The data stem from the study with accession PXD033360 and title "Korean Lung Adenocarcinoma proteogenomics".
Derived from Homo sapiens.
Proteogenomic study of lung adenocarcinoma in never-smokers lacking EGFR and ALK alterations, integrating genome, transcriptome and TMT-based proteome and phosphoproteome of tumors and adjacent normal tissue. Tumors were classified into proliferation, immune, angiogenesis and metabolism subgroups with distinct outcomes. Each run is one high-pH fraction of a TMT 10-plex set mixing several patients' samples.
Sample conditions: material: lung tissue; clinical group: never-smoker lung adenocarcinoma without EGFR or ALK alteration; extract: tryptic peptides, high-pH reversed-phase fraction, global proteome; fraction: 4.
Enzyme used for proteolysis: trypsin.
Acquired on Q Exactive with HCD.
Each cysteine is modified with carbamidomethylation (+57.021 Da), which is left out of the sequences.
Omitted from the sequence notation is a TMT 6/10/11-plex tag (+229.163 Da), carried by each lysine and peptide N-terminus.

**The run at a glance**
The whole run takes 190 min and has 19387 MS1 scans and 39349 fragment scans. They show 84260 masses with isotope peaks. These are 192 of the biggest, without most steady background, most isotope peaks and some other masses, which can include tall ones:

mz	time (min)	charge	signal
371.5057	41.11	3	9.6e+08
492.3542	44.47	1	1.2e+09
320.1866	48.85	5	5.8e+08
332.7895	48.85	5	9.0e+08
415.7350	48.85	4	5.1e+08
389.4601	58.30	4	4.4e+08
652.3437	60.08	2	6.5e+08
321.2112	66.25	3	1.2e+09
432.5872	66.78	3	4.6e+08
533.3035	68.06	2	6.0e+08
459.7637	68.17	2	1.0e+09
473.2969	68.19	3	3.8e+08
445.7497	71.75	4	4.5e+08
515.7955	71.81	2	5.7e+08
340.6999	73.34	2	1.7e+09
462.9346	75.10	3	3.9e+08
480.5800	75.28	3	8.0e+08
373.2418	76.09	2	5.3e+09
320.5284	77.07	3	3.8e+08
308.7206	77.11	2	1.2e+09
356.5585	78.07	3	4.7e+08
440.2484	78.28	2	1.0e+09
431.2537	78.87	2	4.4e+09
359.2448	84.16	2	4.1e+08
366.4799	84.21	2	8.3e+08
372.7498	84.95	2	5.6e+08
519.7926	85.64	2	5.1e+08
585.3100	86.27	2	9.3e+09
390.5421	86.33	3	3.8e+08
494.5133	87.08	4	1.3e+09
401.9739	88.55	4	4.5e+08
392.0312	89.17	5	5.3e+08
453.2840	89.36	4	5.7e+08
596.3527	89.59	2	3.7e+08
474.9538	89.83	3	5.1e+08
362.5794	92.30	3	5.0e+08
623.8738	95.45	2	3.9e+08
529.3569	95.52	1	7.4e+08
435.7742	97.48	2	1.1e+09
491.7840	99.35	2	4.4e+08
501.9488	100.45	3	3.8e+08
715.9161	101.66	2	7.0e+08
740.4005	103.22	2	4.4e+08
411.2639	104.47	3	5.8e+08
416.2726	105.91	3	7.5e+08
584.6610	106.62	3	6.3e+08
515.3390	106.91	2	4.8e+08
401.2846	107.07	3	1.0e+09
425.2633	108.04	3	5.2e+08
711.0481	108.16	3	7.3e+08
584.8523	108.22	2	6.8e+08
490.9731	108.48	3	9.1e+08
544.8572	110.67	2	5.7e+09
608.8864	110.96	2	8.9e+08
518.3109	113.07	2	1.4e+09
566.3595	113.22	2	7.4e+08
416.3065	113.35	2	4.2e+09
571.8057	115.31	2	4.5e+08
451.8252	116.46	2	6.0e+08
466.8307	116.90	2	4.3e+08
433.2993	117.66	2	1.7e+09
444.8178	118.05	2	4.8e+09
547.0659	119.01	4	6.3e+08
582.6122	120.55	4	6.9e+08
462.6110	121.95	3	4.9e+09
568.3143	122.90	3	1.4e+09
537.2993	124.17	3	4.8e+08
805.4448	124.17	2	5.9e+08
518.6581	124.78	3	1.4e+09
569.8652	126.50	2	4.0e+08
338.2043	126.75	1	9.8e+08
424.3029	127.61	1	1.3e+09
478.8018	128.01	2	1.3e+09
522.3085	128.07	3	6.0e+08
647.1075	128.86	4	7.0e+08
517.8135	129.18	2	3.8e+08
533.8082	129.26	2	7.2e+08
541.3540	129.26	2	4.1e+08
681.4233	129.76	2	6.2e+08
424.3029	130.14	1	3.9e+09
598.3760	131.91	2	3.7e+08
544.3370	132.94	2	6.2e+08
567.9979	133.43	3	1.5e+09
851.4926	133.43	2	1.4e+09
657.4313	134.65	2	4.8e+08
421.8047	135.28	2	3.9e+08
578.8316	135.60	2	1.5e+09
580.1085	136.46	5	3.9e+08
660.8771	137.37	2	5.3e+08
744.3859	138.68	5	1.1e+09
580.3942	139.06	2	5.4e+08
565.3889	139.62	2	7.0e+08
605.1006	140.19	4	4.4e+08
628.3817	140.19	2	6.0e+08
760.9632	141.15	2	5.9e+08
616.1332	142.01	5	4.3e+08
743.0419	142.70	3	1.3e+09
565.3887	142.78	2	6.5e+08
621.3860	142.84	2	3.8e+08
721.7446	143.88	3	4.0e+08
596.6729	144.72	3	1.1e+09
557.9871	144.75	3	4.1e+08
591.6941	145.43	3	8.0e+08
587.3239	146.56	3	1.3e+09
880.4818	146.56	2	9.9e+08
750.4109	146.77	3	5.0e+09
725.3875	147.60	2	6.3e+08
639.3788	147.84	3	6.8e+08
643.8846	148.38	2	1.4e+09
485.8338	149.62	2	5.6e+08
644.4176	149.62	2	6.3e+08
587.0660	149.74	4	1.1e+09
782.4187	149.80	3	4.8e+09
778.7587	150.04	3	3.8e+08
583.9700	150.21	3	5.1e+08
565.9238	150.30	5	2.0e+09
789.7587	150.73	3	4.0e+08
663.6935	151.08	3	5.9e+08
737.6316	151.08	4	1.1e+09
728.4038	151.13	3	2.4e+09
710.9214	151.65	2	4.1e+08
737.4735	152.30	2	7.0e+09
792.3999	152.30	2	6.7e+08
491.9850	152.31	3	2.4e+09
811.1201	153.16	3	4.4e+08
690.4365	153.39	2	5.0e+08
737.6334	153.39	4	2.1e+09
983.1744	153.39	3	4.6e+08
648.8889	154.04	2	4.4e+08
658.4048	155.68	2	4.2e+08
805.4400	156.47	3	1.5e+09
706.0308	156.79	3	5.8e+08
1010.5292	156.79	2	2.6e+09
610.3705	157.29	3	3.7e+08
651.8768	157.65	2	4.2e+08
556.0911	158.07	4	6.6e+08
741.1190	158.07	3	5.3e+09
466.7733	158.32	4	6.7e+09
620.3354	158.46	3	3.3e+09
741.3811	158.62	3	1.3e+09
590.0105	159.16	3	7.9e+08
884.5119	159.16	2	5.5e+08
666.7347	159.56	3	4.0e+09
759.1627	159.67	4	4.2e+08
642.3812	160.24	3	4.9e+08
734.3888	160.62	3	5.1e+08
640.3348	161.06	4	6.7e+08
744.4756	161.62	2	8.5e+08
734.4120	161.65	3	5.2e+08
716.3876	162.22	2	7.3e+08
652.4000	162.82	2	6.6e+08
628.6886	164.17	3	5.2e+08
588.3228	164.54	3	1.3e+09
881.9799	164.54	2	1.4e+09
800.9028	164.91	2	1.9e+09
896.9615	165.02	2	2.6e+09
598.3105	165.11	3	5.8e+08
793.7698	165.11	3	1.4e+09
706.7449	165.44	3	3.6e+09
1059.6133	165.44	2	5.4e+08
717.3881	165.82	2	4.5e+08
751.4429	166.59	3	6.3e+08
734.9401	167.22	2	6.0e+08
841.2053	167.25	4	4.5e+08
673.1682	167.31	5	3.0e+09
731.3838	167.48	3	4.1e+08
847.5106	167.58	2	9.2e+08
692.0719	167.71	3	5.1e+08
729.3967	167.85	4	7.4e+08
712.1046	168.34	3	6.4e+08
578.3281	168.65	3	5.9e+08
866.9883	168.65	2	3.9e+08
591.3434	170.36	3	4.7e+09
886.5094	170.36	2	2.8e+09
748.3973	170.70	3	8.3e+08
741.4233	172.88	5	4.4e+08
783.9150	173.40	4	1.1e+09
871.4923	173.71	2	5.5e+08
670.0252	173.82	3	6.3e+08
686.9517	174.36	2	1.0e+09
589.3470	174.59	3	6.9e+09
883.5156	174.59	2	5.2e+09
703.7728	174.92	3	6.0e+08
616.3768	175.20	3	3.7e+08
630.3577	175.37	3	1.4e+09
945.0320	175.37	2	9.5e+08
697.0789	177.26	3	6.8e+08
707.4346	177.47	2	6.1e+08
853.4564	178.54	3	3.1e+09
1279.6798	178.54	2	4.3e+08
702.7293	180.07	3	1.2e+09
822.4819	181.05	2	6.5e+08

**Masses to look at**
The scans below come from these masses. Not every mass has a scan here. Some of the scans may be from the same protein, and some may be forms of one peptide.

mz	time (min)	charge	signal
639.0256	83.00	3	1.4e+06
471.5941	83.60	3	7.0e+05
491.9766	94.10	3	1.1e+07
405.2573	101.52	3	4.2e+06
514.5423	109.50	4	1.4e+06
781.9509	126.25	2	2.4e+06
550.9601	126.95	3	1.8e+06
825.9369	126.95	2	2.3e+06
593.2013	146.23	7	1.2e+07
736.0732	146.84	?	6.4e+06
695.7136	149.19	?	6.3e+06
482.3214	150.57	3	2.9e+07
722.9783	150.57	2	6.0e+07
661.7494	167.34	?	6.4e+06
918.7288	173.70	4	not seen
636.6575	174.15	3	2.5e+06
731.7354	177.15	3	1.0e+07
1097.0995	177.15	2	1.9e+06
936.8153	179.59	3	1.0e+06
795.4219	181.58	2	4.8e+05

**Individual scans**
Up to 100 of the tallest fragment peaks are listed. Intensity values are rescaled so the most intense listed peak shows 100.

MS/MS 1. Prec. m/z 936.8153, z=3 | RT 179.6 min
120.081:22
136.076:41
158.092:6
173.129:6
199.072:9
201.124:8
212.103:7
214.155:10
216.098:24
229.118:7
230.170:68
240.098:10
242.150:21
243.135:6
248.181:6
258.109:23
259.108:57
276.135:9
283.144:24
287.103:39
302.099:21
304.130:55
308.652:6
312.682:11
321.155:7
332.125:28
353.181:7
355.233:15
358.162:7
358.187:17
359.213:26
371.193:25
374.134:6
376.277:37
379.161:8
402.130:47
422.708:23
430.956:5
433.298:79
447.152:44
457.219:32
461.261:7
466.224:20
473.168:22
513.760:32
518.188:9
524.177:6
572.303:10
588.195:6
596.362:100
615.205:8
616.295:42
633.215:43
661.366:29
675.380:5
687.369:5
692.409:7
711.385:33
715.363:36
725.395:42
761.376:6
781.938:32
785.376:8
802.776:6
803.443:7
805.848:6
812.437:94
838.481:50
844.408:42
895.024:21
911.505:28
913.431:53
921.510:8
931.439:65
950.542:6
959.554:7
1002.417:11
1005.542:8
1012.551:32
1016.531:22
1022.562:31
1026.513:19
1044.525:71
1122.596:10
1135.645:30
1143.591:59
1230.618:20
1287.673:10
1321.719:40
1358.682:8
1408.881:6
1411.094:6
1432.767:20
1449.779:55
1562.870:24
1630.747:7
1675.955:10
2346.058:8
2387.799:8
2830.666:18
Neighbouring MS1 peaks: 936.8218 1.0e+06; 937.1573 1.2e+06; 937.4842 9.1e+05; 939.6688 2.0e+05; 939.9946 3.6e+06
Peak identities: 376.277 is y1 | 433.298 is y2 | 596.362 is y3 | 711.385 is y4 | 812.437 is y5 | 911.505 is y6 | 1012.551 is y7 | 1287.673 is y9 | 359.213 is b1 | 616.295 is b3 | 715.363 is b4 | 844.408 is b5 | 931.439 is b6 | 1044.525 is b7 | 1143.591 is b8 | 1230.618 is b9 | 1358.682 is b10 | 1122.596 is y8-H2O | 913.431 is b6-H2O | 1026.513 is b7-H2O | 687.369 is a4 | 1016.531 is a7 | 379.161 is internal-SQY | 120.081 is imm. F | 136.076 is imm. Y | 230.170 is cleaved tag
Ranked matches: {"EPCVESLVSQYFQTVTDYGK": "good, 90%"}
Protein: Apolipoprotein A-II (APOA2, P02652)

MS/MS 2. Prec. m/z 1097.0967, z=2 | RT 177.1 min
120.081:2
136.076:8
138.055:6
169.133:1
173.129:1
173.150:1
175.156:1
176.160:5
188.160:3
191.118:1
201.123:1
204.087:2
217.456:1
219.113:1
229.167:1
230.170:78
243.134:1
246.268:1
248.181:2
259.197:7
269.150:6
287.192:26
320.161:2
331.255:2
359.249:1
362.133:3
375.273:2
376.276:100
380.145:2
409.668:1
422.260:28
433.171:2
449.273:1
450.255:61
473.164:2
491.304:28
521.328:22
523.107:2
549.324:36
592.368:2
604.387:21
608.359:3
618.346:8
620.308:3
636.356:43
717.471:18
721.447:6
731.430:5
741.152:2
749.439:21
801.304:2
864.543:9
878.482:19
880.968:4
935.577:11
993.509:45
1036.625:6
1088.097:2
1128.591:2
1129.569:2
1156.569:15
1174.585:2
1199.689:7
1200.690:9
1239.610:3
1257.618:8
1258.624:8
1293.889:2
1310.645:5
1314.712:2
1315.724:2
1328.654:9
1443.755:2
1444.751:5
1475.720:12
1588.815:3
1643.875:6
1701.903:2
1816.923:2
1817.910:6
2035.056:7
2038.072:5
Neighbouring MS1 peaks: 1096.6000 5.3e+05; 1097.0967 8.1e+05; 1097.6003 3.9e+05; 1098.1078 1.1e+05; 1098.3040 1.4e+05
Peak identities: 376.276 is y1 | 491.304 is y2 | 604.387 is y3 | 717.471 is y4 | 864.543 is y5 | 935.577 is y6 | 1036.625 is y7 | 1199.689 is y8 | 1314.712 is y9 | 1443.755 is y10 | 1643.875 is y12 | 287.192 is b1 | 450.255 is b2 | 549.324 is b3 | 636.356 is b4 | 749.439 is b5 | 878.482 is b6 | 993.509 is b7 | 1156.569 is b8 | 1257.618 is b9 | 1328.654 is b10 | 1475.720 is b11 | 1588.815 is b12 | 1701.903 is b13 | 1816.923 is b14 | 359.249 is y1-NH3 | 618.346 is b4-H2O | 731.430 is b5-H2O | 1239.610 is b9-H2O | 1310.645 is b10-H2O | 259.197 is a1 | 422.260 is a2 | 521.328 is a3 | 608.359 is a4 | 721.447 is a5 | 173.129 is internal-SL-CO | 191.118 is internal-AF-CO | 201.123 is internal-SL | 219.113 is internal-AF | 243.134 is internal-LE | 320.161 is internal-TAF | 362.133 is internal-DYT-H2O | 380.145 is internal-DYT | 120.081 is imm. F | 136.076 is imm. Y | 230.170 is cleaved tag | 1200.690 is y8 M+1 | 1258.624 is b9 M+1 | 1315.724 is y9 M+1 | 1444.751 is y10 M+1
Ranked matches: {"GYVSLEDYTAFLIDK at M+1": "firm, 99%"}
Protein: Spectrin alpha chain, erythrocytic 1 (SPTA1, P02549)

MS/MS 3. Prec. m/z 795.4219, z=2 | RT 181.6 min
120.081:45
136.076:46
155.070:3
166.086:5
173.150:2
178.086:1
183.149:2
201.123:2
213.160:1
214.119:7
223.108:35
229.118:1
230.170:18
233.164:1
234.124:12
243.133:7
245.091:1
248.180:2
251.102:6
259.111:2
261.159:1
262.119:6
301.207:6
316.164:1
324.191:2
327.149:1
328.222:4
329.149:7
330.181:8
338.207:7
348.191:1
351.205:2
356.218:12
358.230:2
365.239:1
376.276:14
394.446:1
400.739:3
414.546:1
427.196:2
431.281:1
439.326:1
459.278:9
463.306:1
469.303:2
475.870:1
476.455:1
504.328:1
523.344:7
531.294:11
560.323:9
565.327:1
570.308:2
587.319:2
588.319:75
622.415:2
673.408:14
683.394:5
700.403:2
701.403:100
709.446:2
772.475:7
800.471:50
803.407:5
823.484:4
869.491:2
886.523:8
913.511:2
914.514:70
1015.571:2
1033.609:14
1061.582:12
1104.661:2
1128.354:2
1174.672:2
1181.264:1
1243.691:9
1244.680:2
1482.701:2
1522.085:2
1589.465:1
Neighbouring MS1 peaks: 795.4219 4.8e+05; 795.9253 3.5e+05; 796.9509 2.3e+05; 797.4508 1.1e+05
Peak identities: 166.086 is y1 | 329.149 is y2 | 301.207 is b1 | 358.230 is b2 | 459.278 is b3 | 588.319 is b4 | 701.403 is b5 | 800.471 is b6 | 914.514 is b7 | 1061.582 is b8 | 1174.672 is b9 | 570.308 is b4-H2O | 683.394 is b5-H2O | 1243.691 is b10-H2O | 1244.680 is b10-NH3 | 431.281 is a3 | 560.323 is a4 | 673.408 is a5 | 772.475 is a6 | 886.523 is a7 | 201.123 is internal-LS | 213.160 is internal-LV | 214.119 is internal-VN | 223.108 is internal-SY-CO | 233.164 is internal-FL-CO | 234.124 is internal-NF-CO | 243.133 is internal-EL | 251.102 is internal-SY | 261.159 is internal-FL | 262.119 is internal-NF | 330.181 is internal-FLS-H2O | 348.191 is internal-FLS | 120.081 is imm. F | 136.076 is imm. Y | 230.170 is cleaved tag
Ranked matches: {"AGTELVNFLSYF": "firm, 99%"}
Protein: Apolipoprotein A-II (APOA2, P02652)

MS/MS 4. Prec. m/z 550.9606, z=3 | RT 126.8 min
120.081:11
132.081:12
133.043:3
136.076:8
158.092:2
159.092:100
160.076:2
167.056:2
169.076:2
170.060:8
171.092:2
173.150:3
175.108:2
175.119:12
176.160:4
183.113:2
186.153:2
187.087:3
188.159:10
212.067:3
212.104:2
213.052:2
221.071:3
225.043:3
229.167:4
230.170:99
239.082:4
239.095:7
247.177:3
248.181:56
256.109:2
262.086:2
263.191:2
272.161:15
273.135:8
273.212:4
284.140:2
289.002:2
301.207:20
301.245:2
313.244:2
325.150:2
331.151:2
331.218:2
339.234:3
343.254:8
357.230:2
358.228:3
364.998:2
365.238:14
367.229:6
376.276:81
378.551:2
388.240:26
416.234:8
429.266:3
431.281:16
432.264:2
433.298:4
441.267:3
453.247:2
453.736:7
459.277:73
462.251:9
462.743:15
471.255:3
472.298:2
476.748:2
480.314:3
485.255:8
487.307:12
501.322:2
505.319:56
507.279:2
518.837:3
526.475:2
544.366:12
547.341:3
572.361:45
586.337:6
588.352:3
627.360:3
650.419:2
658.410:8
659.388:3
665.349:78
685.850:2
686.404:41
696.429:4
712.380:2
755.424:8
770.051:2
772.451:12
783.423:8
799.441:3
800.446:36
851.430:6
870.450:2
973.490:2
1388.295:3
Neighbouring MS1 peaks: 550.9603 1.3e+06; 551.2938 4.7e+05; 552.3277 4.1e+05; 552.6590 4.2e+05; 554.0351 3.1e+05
Peak identities: 376.276 is y1 | 505.319 is y2 | 665.349 is y3 | 851.430 is y4 | 301.207 is b1 | 388.240 is b2 | 459.277 is b3 | 572.361 is b4 | 686.404 is b5 | 800.446 is b6 | 487.307 is y2-H2O | 441.267 is b3-H2O | 783.423 is b6-NH3 | 273.212 is a1 | 431.281 is a3 | 544.366 is a4 | 658.410 is a5 | 772.451 is a6 | 272.161 is internal-SAL | 133.043 is imm. C(cam) | 159.092 is imm. W | 230.170 is cleaved tag
Ranked matches: {"ASALNNWCEK": "firm, 99%"}
Protein: Spectrin alpha chain, erythrocytic 1 (SPTA1, P02549)

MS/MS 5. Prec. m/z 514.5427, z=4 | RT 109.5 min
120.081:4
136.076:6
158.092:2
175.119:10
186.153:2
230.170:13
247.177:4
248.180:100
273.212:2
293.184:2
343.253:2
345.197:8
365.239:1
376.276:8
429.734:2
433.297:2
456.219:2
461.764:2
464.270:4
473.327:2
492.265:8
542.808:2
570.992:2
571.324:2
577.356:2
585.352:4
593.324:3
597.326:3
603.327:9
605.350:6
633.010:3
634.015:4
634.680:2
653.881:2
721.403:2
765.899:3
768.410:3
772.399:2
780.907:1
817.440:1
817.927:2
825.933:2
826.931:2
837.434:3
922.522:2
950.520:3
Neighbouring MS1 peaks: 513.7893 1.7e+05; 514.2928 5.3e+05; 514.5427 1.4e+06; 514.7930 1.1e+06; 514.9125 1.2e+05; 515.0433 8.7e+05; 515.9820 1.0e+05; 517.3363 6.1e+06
Peak identities: nothing assigned
Ranked matches: unassigned

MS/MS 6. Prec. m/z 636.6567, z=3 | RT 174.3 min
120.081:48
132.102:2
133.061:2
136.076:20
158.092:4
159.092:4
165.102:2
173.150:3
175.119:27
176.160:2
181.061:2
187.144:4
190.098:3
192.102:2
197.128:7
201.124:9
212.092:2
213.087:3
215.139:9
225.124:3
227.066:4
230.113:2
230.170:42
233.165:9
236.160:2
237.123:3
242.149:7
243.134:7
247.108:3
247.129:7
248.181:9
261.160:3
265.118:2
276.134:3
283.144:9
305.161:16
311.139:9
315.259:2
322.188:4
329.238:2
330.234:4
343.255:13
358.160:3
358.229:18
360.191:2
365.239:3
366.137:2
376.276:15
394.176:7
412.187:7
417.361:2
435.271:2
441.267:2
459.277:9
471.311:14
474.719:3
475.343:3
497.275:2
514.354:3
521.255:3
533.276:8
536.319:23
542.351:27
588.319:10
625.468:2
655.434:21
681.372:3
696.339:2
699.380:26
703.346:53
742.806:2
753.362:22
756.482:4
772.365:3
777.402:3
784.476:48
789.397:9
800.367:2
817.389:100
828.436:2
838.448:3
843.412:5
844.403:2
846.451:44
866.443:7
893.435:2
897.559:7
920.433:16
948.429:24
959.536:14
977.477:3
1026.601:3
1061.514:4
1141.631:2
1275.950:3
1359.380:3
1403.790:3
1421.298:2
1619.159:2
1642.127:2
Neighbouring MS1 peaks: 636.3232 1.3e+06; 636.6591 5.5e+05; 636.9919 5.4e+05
Peak identities: 175.119 is y1 | 322.188 is y2 | 435.271 is y3 | 536.319 is y4 | 699.380 is y5 | 846.451 is y6 | 959.536 is y7 | 358.229 is b1 | 459.277 is b2 | 588.319 is b3 | 703.346 is b4 | 817.389 is b5 | 948.429 is b6 | 1061.514 is b7 | 158.092 is y1-NH3 | 305.161 is y2-NH3 | 681.372 is y5-H2O | 828.436 is y6-H2O | 441.267 is b2-H2O | 800.367 is b5-NH3 | 330.234 is a1 | 789.397 is a5 | 920.433 is a6 | 187.144 is internal-TI-CO | 197.128 is internal-TI-H2O | 215.139 is internal-TI | 233.165 is internal-LF-CO | 237.123 is internal-YT-CO | 247.108 is internal-YT-H2O | 261.160 is internal-LF | 265.118 is internal-YT | 283.144 is internal-FY-CO | 311.139 is internal-FY | 394.176 is internal-FYT-H2O | 412.187 is internal-FYT | 120.081 is imm. F | 136.076 is imm. Y | 230.170 is cleaved tag
Ranked matches: {"QTEDNMLFYTIFR at M+1": "firm, 99%"}
Protein: Regulator of MON1-CCZ1 complex (RMC1, Q96DM3)

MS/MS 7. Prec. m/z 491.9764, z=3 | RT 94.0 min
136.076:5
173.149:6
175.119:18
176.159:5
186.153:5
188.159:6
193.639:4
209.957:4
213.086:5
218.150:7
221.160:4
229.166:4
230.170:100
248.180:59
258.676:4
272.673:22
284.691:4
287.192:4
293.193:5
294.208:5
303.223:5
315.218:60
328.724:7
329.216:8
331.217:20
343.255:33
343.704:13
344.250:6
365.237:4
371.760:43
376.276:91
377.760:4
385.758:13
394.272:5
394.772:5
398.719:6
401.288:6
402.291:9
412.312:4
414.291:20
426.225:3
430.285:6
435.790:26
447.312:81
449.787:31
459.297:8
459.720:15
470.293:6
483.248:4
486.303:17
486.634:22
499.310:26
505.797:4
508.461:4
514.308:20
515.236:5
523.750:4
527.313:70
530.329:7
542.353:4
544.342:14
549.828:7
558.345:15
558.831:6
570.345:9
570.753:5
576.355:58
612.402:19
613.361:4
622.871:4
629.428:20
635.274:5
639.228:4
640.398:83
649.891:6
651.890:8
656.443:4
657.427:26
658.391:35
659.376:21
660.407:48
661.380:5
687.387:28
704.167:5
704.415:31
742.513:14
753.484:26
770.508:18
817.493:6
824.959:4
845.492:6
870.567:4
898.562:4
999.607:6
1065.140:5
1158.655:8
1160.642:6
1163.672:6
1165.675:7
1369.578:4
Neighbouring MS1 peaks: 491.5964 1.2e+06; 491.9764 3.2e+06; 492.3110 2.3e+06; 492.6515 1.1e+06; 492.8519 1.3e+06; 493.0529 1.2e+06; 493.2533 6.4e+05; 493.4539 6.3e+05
Peak identities: 376.276 is y1 | 447.312 is y2 | 576.355 is y3 | 704.415 is y4 | 817.493 is y5 | 193.639 is b1++ | 544.342 is b3 | 272.673 is b3++ | 657.427 is b4 | 329.216 is b4++ | 770.508 is b5 | 385.758 is b5++ | 898.562 is b6 | 449.787 is b6++ | 514.308 is b7++ | 549.828 is b8++ | 430.285 is y2-NH3 | 558.345 is y3-H2O | 687.387 is y4-NH3 | 343.704 is y4-H2O++ | 470.293 is b2-NH3 | 527.313 is b3-NH3 | 640.398 is b4-NH3 | 753.484 is b5-NH3 | 505.797 is b7-NH3++ | 629.428 is a4 | 742.513 is a5 | 870.567 is a6 | 486.303 is precursor-NH3+++ | 230.170 is cleaved tag | 486.634 is precursor-NH3+++ M+1
Ranked matches: {"RTGILQEAK": "firm, 99%"}
Protein: Synaptopodin-2 (SYNPO2, Q9UMS6)

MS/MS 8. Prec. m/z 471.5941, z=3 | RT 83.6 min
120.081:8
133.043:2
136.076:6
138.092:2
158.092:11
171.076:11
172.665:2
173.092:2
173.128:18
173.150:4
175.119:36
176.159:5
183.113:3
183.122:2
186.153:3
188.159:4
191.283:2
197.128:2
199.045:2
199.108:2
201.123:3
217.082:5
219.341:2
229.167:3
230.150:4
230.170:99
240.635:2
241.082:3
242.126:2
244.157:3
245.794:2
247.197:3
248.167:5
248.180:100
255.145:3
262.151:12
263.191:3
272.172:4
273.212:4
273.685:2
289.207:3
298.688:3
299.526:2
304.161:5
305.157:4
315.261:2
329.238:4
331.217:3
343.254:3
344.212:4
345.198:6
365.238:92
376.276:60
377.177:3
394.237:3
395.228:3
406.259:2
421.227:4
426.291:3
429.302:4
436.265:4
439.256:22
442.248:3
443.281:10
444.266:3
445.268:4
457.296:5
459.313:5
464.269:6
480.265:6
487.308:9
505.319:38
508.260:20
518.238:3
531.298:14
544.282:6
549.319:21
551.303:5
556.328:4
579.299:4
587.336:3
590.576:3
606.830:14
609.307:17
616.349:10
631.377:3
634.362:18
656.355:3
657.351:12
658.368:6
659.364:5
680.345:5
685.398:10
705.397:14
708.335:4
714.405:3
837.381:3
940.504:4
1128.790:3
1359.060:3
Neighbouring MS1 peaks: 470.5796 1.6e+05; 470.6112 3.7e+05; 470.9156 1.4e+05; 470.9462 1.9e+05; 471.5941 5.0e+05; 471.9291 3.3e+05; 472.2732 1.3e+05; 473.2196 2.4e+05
Peak identities: nothing assigned
Ranked matches: no peptide assigned

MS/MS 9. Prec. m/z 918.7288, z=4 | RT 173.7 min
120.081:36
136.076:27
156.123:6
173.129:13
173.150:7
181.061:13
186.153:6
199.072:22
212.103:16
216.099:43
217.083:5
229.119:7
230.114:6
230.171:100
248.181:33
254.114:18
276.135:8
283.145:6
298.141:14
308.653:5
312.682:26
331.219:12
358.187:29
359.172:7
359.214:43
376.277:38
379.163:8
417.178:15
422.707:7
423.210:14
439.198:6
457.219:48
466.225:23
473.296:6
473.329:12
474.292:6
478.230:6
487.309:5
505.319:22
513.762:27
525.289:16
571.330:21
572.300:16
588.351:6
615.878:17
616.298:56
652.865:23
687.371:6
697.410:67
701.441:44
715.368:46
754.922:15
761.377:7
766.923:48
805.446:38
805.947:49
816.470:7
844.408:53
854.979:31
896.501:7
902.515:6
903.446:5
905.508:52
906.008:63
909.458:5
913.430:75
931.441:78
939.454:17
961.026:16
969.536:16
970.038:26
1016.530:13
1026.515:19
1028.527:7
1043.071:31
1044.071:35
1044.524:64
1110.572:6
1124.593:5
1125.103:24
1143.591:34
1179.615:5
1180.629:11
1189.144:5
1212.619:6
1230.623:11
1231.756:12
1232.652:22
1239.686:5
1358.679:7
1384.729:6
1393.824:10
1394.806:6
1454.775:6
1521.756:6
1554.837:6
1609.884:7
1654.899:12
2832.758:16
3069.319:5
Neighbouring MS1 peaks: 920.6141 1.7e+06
Peak identities: 376.277 is y1 | 505.319 is y2 | 359.214 is b1 | 616.298 is b3 | 715.368 is b4 | 844.408 is b5 | 931.441 is b6 | 1044.524 is b7 | 1143.591 is b8 | 1230.623 is b9 | 1358.679 is b10 | 1521.756 is b11 | 487.309 is y2-H2O | 701.441 is y4-CH4SO | 816.470 is y5-CH4SO | 1554.837 is y9-H2O | 1609.884 is y10-CH4SO | 913.430 is b6-H2O | 1026.515 is b7-H2O | 1212.619 is b9-H2O | 331.219 is a1 | 687.371 is a4 | 903.446 is a6 | 1016.530 is a7 | 379.163 is internal-SQY | 439.198 is internal-QYF | 478.230 is internal-VSQY | 120.081 is imm. F | 136.076 is imm. Y | 230.171 is cleaved tag
Ranked matches: {"EPCVESLVSQYFQTVTDYGKDLM[Oxidation]EK at M+2": "good, 90%"}
Protein: Apolipoprotein A-II (APOA2, P02652)

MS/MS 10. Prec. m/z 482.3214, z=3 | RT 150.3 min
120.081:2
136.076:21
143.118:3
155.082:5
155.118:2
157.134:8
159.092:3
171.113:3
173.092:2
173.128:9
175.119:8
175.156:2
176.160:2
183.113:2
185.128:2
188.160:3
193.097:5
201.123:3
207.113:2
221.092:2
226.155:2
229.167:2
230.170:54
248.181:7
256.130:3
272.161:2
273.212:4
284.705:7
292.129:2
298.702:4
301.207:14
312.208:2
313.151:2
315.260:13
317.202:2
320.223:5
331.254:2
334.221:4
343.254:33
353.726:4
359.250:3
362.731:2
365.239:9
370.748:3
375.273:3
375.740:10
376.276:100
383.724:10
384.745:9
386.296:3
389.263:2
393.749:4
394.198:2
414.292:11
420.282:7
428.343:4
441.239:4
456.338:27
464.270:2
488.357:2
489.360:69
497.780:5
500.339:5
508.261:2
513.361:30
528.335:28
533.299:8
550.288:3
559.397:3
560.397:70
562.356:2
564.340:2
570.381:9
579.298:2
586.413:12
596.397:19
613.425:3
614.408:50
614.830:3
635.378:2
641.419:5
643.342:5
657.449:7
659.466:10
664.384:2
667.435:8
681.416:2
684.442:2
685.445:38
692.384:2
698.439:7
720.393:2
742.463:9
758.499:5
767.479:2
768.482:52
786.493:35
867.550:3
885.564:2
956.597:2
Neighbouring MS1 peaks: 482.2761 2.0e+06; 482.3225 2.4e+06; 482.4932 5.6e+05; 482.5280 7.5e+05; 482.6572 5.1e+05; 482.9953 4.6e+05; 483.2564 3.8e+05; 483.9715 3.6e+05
Peak identities: 376.276 is y1 | 489.360 is y2 | 560.397 is y3 | 659.466 is y4 | 343.254 is b1 | 456.338 is b2 | 513.361 is b3 | 614.408 is b4 | 685.445 is b5 | 786.493 is b6 | 885.564 is b7 | 956.597 is b8 | 359.250 is y1-NH3 | 596.397 is b4-H2O | 667.435 is b5-H2O | 768.482 is b6-H2O | 867.550 is b7-H2O | 315.260 is a1 | 428.343 is a2 | 586.413 is a4 | 657.449 is a5 | 758.499 is a6 | 143.118 is internal-IG-CO | 155.082 is internal-TA-H2O | 157.134 is internal-AL-CO | 171.113 is internal-IG | 173.092 is internal-TA | 173.128 is internal-TV-CO | 183.113 is internal-TV-H2O | 185.128 is internal-AL | 201.123 is internal-TV | 272.161 is internal-IGT | 230.170 is cleaved tag
Ranked matches: {"LIGTATVALK": "firm, 99%"}
Protein: Myoferlin (MYOF, Q9NZM1)

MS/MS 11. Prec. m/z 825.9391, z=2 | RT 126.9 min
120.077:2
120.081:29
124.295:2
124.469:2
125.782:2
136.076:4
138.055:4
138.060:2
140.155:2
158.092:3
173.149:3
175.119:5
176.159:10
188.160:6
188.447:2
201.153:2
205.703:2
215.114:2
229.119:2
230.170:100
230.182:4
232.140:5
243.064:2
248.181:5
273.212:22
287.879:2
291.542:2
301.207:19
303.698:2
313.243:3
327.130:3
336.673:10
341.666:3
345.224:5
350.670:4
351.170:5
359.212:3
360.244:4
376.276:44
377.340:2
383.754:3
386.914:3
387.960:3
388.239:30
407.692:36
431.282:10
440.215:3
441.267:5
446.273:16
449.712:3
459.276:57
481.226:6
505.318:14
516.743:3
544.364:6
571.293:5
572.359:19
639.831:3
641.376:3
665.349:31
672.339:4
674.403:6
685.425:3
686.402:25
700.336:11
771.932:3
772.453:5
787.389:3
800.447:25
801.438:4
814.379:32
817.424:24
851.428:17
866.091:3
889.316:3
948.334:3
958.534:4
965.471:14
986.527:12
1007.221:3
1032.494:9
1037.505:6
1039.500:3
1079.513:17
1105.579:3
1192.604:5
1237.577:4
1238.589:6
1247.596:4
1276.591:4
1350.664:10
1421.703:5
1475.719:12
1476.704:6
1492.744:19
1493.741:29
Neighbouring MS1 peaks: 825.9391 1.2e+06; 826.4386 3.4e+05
Same neutral mass as scan 4, in a different charge state and at about the same time. The peaks in common include that scan's b3, b4, b5, b6, y1, y2, y3 and y4.
Peak identities: 376.276 is y1 | 505.318 is y2 | 665.349 is y3 | 851.428 is y4 | 965.471 is y5 | 1079.513 is y6 | 1192.604 is y7 | 1350.664 is y9 | 301.207 is b1 | 388.239 is b2 | 459.276 is b3 | 572.359 is b4 | 686.402 is b5 | 800.447 is b6 | 986.527 is b7 | 441.267 is b3-H2O | 273.212 is a1 | 360.244 is a2 | 431.282 is a3 | 544.364 is a4 | 772.453 is a6 | 958.534 is a7 | 817.424 is precursor-NH3++ | 230.170 is cleaved tag
Ranked matches: {"ASALNNWCEK": "firm, 99%"}
Protein: Spectrin alpha chain, erythrocytic 1 (SPTA1, P02549)

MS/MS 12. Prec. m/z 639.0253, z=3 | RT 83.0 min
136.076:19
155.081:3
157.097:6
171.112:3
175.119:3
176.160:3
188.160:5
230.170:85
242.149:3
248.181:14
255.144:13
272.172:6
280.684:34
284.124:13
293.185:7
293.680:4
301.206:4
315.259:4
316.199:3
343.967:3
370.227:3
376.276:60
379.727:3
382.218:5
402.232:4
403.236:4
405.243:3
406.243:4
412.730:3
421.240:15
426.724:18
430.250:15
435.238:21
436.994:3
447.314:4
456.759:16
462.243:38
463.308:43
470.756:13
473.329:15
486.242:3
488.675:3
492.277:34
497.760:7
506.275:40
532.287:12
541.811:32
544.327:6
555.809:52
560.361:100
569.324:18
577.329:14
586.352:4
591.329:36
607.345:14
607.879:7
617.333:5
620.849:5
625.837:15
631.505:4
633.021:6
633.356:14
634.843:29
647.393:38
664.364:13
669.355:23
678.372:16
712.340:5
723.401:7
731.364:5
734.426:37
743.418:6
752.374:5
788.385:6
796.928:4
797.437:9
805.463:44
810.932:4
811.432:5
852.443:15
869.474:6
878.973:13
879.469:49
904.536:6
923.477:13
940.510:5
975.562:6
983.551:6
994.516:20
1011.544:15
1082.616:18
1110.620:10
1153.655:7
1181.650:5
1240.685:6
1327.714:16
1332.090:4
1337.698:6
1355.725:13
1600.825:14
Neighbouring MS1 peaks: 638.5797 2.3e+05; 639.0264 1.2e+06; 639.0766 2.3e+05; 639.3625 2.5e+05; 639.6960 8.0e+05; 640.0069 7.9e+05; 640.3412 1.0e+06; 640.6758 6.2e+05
Peak identities: 376.276 is y1 | 463.308 is y2 | 560.361 is y3 | 280.684 is y3++ | 647.393 is y4 | 734.426 is y5 | 805.463 is y6 | 403.236 is y6++ | 904.536 is y7 | 975.562 is y8 | 743.418 is y13++ | 301.206 is b1 | 430.250 is b2 | 586.352 is b3 | 293.680 is b3++ | 869.474 is b6 | 435.238 is b6++ | 940.510 is b7 | 470.756 is b7++ | 1011.544 is b8 | 506.275 is b8++ | 1110.620 is b9 | 555.809 is b9++ | 1181.650 is b10 | 591.329 is b10++ | 634.843 is b11++ | 1355.725 is b12 | 272.172 is y3-NH3++ | 569.324 is b3-NH3 | 723.401 is b5-NH3 | 852.443 is b6-NH3 | 426.724 is b6-NH3++ | 923.477 is b7-NH3 | 462.243 is b7-NH3++ | 994.516 is b8-NH3 | 497.760 is b8-NH3++ | 625.837 is b11-H2O++ | 1337.698 is b12-H2O | 669.355 is b12-H2O++ | 983.551 is a8 | 1082.616 is a9 | 1153.655 is a10 | 1327.714 is a12 | 633.021 is precursor-H2O+++ | 633.356 is precursor-NH3+++ | 155.081 is internal-PG | 171.112 is internal-AV | 242.149 is internal-AAV | 284.124 is internal-PGE | 230.170 is cleaved tag
Ranked matches: {"AERPGEAAVASSPSK": "firm, 99%"}
Protein: Myristoylated alanine-rich C-kinase substrate (MARCKS, P29966)

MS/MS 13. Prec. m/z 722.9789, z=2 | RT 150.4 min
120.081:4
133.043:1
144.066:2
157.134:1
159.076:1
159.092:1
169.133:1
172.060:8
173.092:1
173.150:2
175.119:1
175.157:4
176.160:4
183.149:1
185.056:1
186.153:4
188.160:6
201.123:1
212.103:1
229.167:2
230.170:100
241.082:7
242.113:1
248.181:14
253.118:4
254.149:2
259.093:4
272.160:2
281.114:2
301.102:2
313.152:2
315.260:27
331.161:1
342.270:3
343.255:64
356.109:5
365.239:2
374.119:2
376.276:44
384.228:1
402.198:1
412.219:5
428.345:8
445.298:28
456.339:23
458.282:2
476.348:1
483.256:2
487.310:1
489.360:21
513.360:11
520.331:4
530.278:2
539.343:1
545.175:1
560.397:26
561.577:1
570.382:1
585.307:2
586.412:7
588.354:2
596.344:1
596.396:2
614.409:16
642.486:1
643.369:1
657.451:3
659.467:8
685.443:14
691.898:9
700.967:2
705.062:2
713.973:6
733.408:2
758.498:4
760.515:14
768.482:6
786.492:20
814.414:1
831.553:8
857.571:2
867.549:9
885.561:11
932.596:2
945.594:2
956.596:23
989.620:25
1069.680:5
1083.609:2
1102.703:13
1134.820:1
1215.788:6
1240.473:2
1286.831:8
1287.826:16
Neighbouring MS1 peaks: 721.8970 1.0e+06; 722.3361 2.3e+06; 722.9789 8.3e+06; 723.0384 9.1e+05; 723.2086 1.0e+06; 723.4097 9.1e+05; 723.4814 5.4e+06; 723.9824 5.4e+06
Same neutral mass as scan 10, at another charge and at about the same time. Shared peaks include scan 10's b5, b6, b7, b8, y1, y2, y3 and y4.
Peak identities: 376.276 is y1 | 489.360 is y2 | 560.397 is y3 | 659.467 is y4 | 760.515 is y5 | 831.553 is y6 | 932.596 is y7 | 989.620 is y8 | 1102.703 is y9 | 343.255 is b1 | 456.339 is b2 | 513.360 is b3 | 614.409 is b4 | 685.443 is b5 | 786.492 is b6 | 885.561 is b7 | 956.596 is b8 | 1069.680 is b9 | 596.396 is b4-H2O | 768.482 is b6-H2O | 867.549 is b7-H2O | 315.260 is a1 | 428.345 is a2 | 586.412 is a4 | 657.451 is a5 | 758.498 is a6 | 857.571 is a7 | 713.973 is precursor-H2O++ | 159.076 is internal-GT | 173.092 is internal-TA | 201.123 is internal-TV | 254.149 is internal-IGT-H2O | 272.160 is internal-IGT | 331.161 is internal-GTAT | 230.170 is cleaved tag
Ranked matches: {"LIGTATVALK": "firm, 99%"}
Protein: Myoferlin (MYOF, Q9NZM1)

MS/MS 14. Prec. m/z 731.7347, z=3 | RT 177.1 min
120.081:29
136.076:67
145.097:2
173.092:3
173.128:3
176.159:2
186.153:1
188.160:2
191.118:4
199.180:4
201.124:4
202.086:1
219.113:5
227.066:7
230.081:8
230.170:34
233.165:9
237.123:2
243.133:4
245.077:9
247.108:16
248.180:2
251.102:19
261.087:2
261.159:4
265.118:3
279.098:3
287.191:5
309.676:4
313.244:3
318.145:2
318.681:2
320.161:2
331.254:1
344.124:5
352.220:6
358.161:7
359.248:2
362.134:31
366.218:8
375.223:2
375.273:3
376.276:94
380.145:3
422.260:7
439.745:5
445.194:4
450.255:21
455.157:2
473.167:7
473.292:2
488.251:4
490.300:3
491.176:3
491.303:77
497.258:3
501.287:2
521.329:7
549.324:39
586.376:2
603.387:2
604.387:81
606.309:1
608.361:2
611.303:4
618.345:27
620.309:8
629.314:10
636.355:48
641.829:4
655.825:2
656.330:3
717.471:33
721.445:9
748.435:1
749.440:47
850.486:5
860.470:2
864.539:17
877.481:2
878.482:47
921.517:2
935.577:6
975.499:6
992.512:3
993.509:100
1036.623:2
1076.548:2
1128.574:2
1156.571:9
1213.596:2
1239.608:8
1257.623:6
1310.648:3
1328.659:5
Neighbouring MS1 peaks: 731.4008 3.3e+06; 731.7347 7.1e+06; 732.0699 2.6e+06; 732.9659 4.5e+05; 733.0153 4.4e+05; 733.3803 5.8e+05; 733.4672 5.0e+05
Peak identities: 376.276 is y1 | 491.303 is y2 | 604.387 is y3 | 717.471 is y4 | 864.539 is y5 | 935.577 is y6 | 1036.623 is y7 | 287.191 is b1 | 450.255 is b2 | 549.324 is b3 | 636.355 is b4 | 749.440 is b5 | 878.482 is b6 | 993.509 is b7 | 1156.571 is b8 | 1257.623 is b9 | 1328.659 is b10 | 359.248 is y1-NH3 | 473.292 is y2-H2O | 586.376 is y3-H2O | 618.345 is b4-H2O | 860.470 is b6-H2O | 975.499 is b7-H2O | 1239.608 is b9-H2O | 1310.648 is b10-H2O | 422.260 is a2 | 521.329 is a3 | 608.361 is a4 | 721.445 is a5 | 850.486 is a6 | 1128.574 is a8 | 145.097 is internal-TA-CO | 173.092 is internal-TA | 173.128 is internal-SL-CO | 191.118 is internal-AF-CO | 201.124 is internal-SL | 219.113 is internal-AF | 227.066 is internal-ED-H2O | 233.165 is internal-FL-CO | 237.123 is internal-YT-CO | 243.133 is internal-LE | 245.077 is internal-ED | 247.108 is internal-YT-H2O | 251.102 is internal-DY-CO | 261.159 is internal-FL | 265.118 is internal-YT | 279.098 is internal-DY | 320.161 is internal-TAF | 358.161 is internal-LED | 362.134 is internal-DYT-H2O | 380.145 is internal-DYT | 445.194 is internal-SLED | 120.081 is imm. F | 136.076 is imm. Y | 230.170 is cleaved tag
Ranked matches: {"GYVSLEDYTAFLIDK at M+1": "firm, 99%"}
Protein: Spectrin alpha chain, erythrocytic 1 (SPTA1, P02549)

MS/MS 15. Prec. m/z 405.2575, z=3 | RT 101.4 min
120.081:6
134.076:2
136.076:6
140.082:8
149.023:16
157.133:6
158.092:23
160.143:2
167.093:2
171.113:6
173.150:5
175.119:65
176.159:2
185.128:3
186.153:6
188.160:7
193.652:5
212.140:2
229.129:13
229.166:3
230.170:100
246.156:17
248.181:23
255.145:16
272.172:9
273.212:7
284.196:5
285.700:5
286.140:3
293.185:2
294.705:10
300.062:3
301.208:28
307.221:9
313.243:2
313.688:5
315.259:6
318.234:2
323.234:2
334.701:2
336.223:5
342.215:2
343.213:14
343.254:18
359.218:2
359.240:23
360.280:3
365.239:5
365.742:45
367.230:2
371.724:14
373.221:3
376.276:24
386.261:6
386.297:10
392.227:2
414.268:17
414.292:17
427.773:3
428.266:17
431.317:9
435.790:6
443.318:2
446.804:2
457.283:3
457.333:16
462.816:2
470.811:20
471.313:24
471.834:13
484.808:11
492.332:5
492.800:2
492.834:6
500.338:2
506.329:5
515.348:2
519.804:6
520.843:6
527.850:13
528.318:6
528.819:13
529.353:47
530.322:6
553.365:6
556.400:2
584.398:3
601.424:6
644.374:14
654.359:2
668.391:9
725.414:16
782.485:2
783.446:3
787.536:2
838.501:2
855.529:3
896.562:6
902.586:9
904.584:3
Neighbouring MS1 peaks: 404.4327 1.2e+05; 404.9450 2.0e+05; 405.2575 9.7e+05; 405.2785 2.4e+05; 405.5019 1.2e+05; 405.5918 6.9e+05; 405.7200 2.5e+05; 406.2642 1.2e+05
Peak identities: 175.119 is y1 | 246.156 is y2 | 359.240 is y3 | 644.374 is y6 | 457.283 is y8++ | 301.208 is b1 | 414.292 is b2 | 285.700 is b3++ | 343.213 is b4++ | 371.724 is b5++ | 855.529 is b6 | 428.266 is b6++ | 484.808 is b7++ | 158.092 is y1-NH3 | 229.129 is y2-NH3 | 342.215 is y3-NH3 | 313.688 is y6-H2O++ | 783.446 is y7-NH3 | 392.227 is y7-NH3++ | 553.365 is b3-NH3 | 668.391 is b4-NH3 | 334.701 is b4-NH3++ | 725.414 is b5-NH3 | 838.501 is b6-NH3 | 273.212 is a1 | 386.297 is a2 | 284.196 is internal-GLL | 286.140 is internal-DGL | 230.170 is cleaved tag
Ranked matches: {"AIRDGLLAR": "firm, 99%"}
Protein: Spectrin alpha chain, erythrocytic 1 (SPTA1, P02549)

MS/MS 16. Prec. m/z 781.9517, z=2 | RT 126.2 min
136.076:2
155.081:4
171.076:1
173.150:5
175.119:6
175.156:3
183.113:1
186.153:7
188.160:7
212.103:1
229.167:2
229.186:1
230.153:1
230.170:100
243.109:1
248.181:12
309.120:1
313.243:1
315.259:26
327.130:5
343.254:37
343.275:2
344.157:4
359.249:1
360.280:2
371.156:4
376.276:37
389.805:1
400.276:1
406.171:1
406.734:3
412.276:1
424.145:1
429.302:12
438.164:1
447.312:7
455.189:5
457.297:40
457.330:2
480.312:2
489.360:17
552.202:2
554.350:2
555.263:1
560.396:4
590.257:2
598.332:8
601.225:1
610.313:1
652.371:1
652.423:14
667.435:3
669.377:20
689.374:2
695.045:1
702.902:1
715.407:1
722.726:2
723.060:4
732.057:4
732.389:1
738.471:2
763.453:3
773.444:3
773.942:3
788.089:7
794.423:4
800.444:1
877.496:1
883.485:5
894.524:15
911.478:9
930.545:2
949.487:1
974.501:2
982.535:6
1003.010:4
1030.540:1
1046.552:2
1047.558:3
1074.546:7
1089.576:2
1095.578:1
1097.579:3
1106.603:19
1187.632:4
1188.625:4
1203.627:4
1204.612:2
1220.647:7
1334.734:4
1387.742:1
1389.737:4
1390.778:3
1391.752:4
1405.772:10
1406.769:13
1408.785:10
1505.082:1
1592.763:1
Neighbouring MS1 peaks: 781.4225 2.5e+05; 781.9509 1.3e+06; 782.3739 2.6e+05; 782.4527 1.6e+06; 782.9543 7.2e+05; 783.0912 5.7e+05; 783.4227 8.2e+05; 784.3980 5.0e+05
Peak identities: 376.276 is y1 | 489.360 is y2 | 652.423 is y3 | 894.524 is y5 | 1106.603 is y7 | 1220.647 is y8 | 343.254 is b1 | 457.297 is b2 | 554.350 is b3 | 669.377 is b4 | 911.478 is b6 | 1074.546 is b7 | 1187.632 is b8 | 359.249 is y1-NH3 | 763.453 is y4-NH3 | 877.496 is y5-NH3 | 1089.576 is y7-NH3 | 1203.627 is y8-NH3 | 315.259 is a1 | 429.302 is a2 | 883.485 is a6 | 1046.552 is a7 | 773.444 is precursor-NH3++ | 212.103 is internal-NP | 243.109 is internal-NQ | 327.130 is internal-NPD | 406.171 is internal-NQY | 455.189 is internal-PDNQ | 136.076 is imm. Y | 230.170 is cleaved tag | 773.942 is precursor-NH3++ M+1
Ranked matches: {"LNPDNQYLK": "firm, 99%"}
Protein: Interferon-induced protein with tetratricopeptide repeats 2 (IFIT2, P09913)

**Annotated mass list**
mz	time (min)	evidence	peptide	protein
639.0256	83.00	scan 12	AERPGEAAVASSPSK	MARCKS
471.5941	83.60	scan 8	no label	-
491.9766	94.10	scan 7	RTGILQEAK	SYNPO2
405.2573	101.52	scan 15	AIRDGLLAR	SPTA1
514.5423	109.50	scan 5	no label	-
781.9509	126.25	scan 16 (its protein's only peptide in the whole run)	LNPDNQYLK	IFIT2 (rests on one peptide)
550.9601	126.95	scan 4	ASALNNWCEK	SPTA1
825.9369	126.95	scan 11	ASALNNWCEK	SPTA1
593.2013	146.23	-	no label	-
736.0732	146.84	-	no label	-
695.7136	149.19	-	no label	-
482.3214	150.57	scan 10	LIGTATVALK	MYOF
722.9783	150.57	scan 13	LIGTATVALK	MYOF
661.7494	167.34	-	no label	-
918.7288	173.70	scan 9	EPCVESLVSQYFQTVTDYGKDLM[Oxidation]EK at M+2	APOA2
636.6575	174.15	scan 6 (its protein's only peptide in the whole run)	QTEDNMLFYTIFR at M+1	RMC1 (rests on one peptide)
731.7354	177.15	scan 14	GYVSLEDYTAFLIDK at M+1	SPTA1
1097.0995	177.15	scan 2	GYVSLEDYTAFLIDK at M+1	SPTA1
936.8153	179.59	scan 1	EPCVESLVSQYFQTVTDYGK	APOA2
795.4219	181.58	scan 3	AGTELVNFLSYF	APOA2

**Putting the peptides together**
- Scans 1, 3 and 9: 3 peptides of Apolipoprotein A-II (APOA2, P02652). These scans cover residues 27-51 and 79-90 of its 100 residues.
- Scans 2, 4, 11, 14 and 15: 3 peptides of Spectrin alpha chain, erythrocytic 1 (SPTA1, P02549). These scans cover residues 555-563, 2052-2061 and 2332-2346 of its 2419 residues.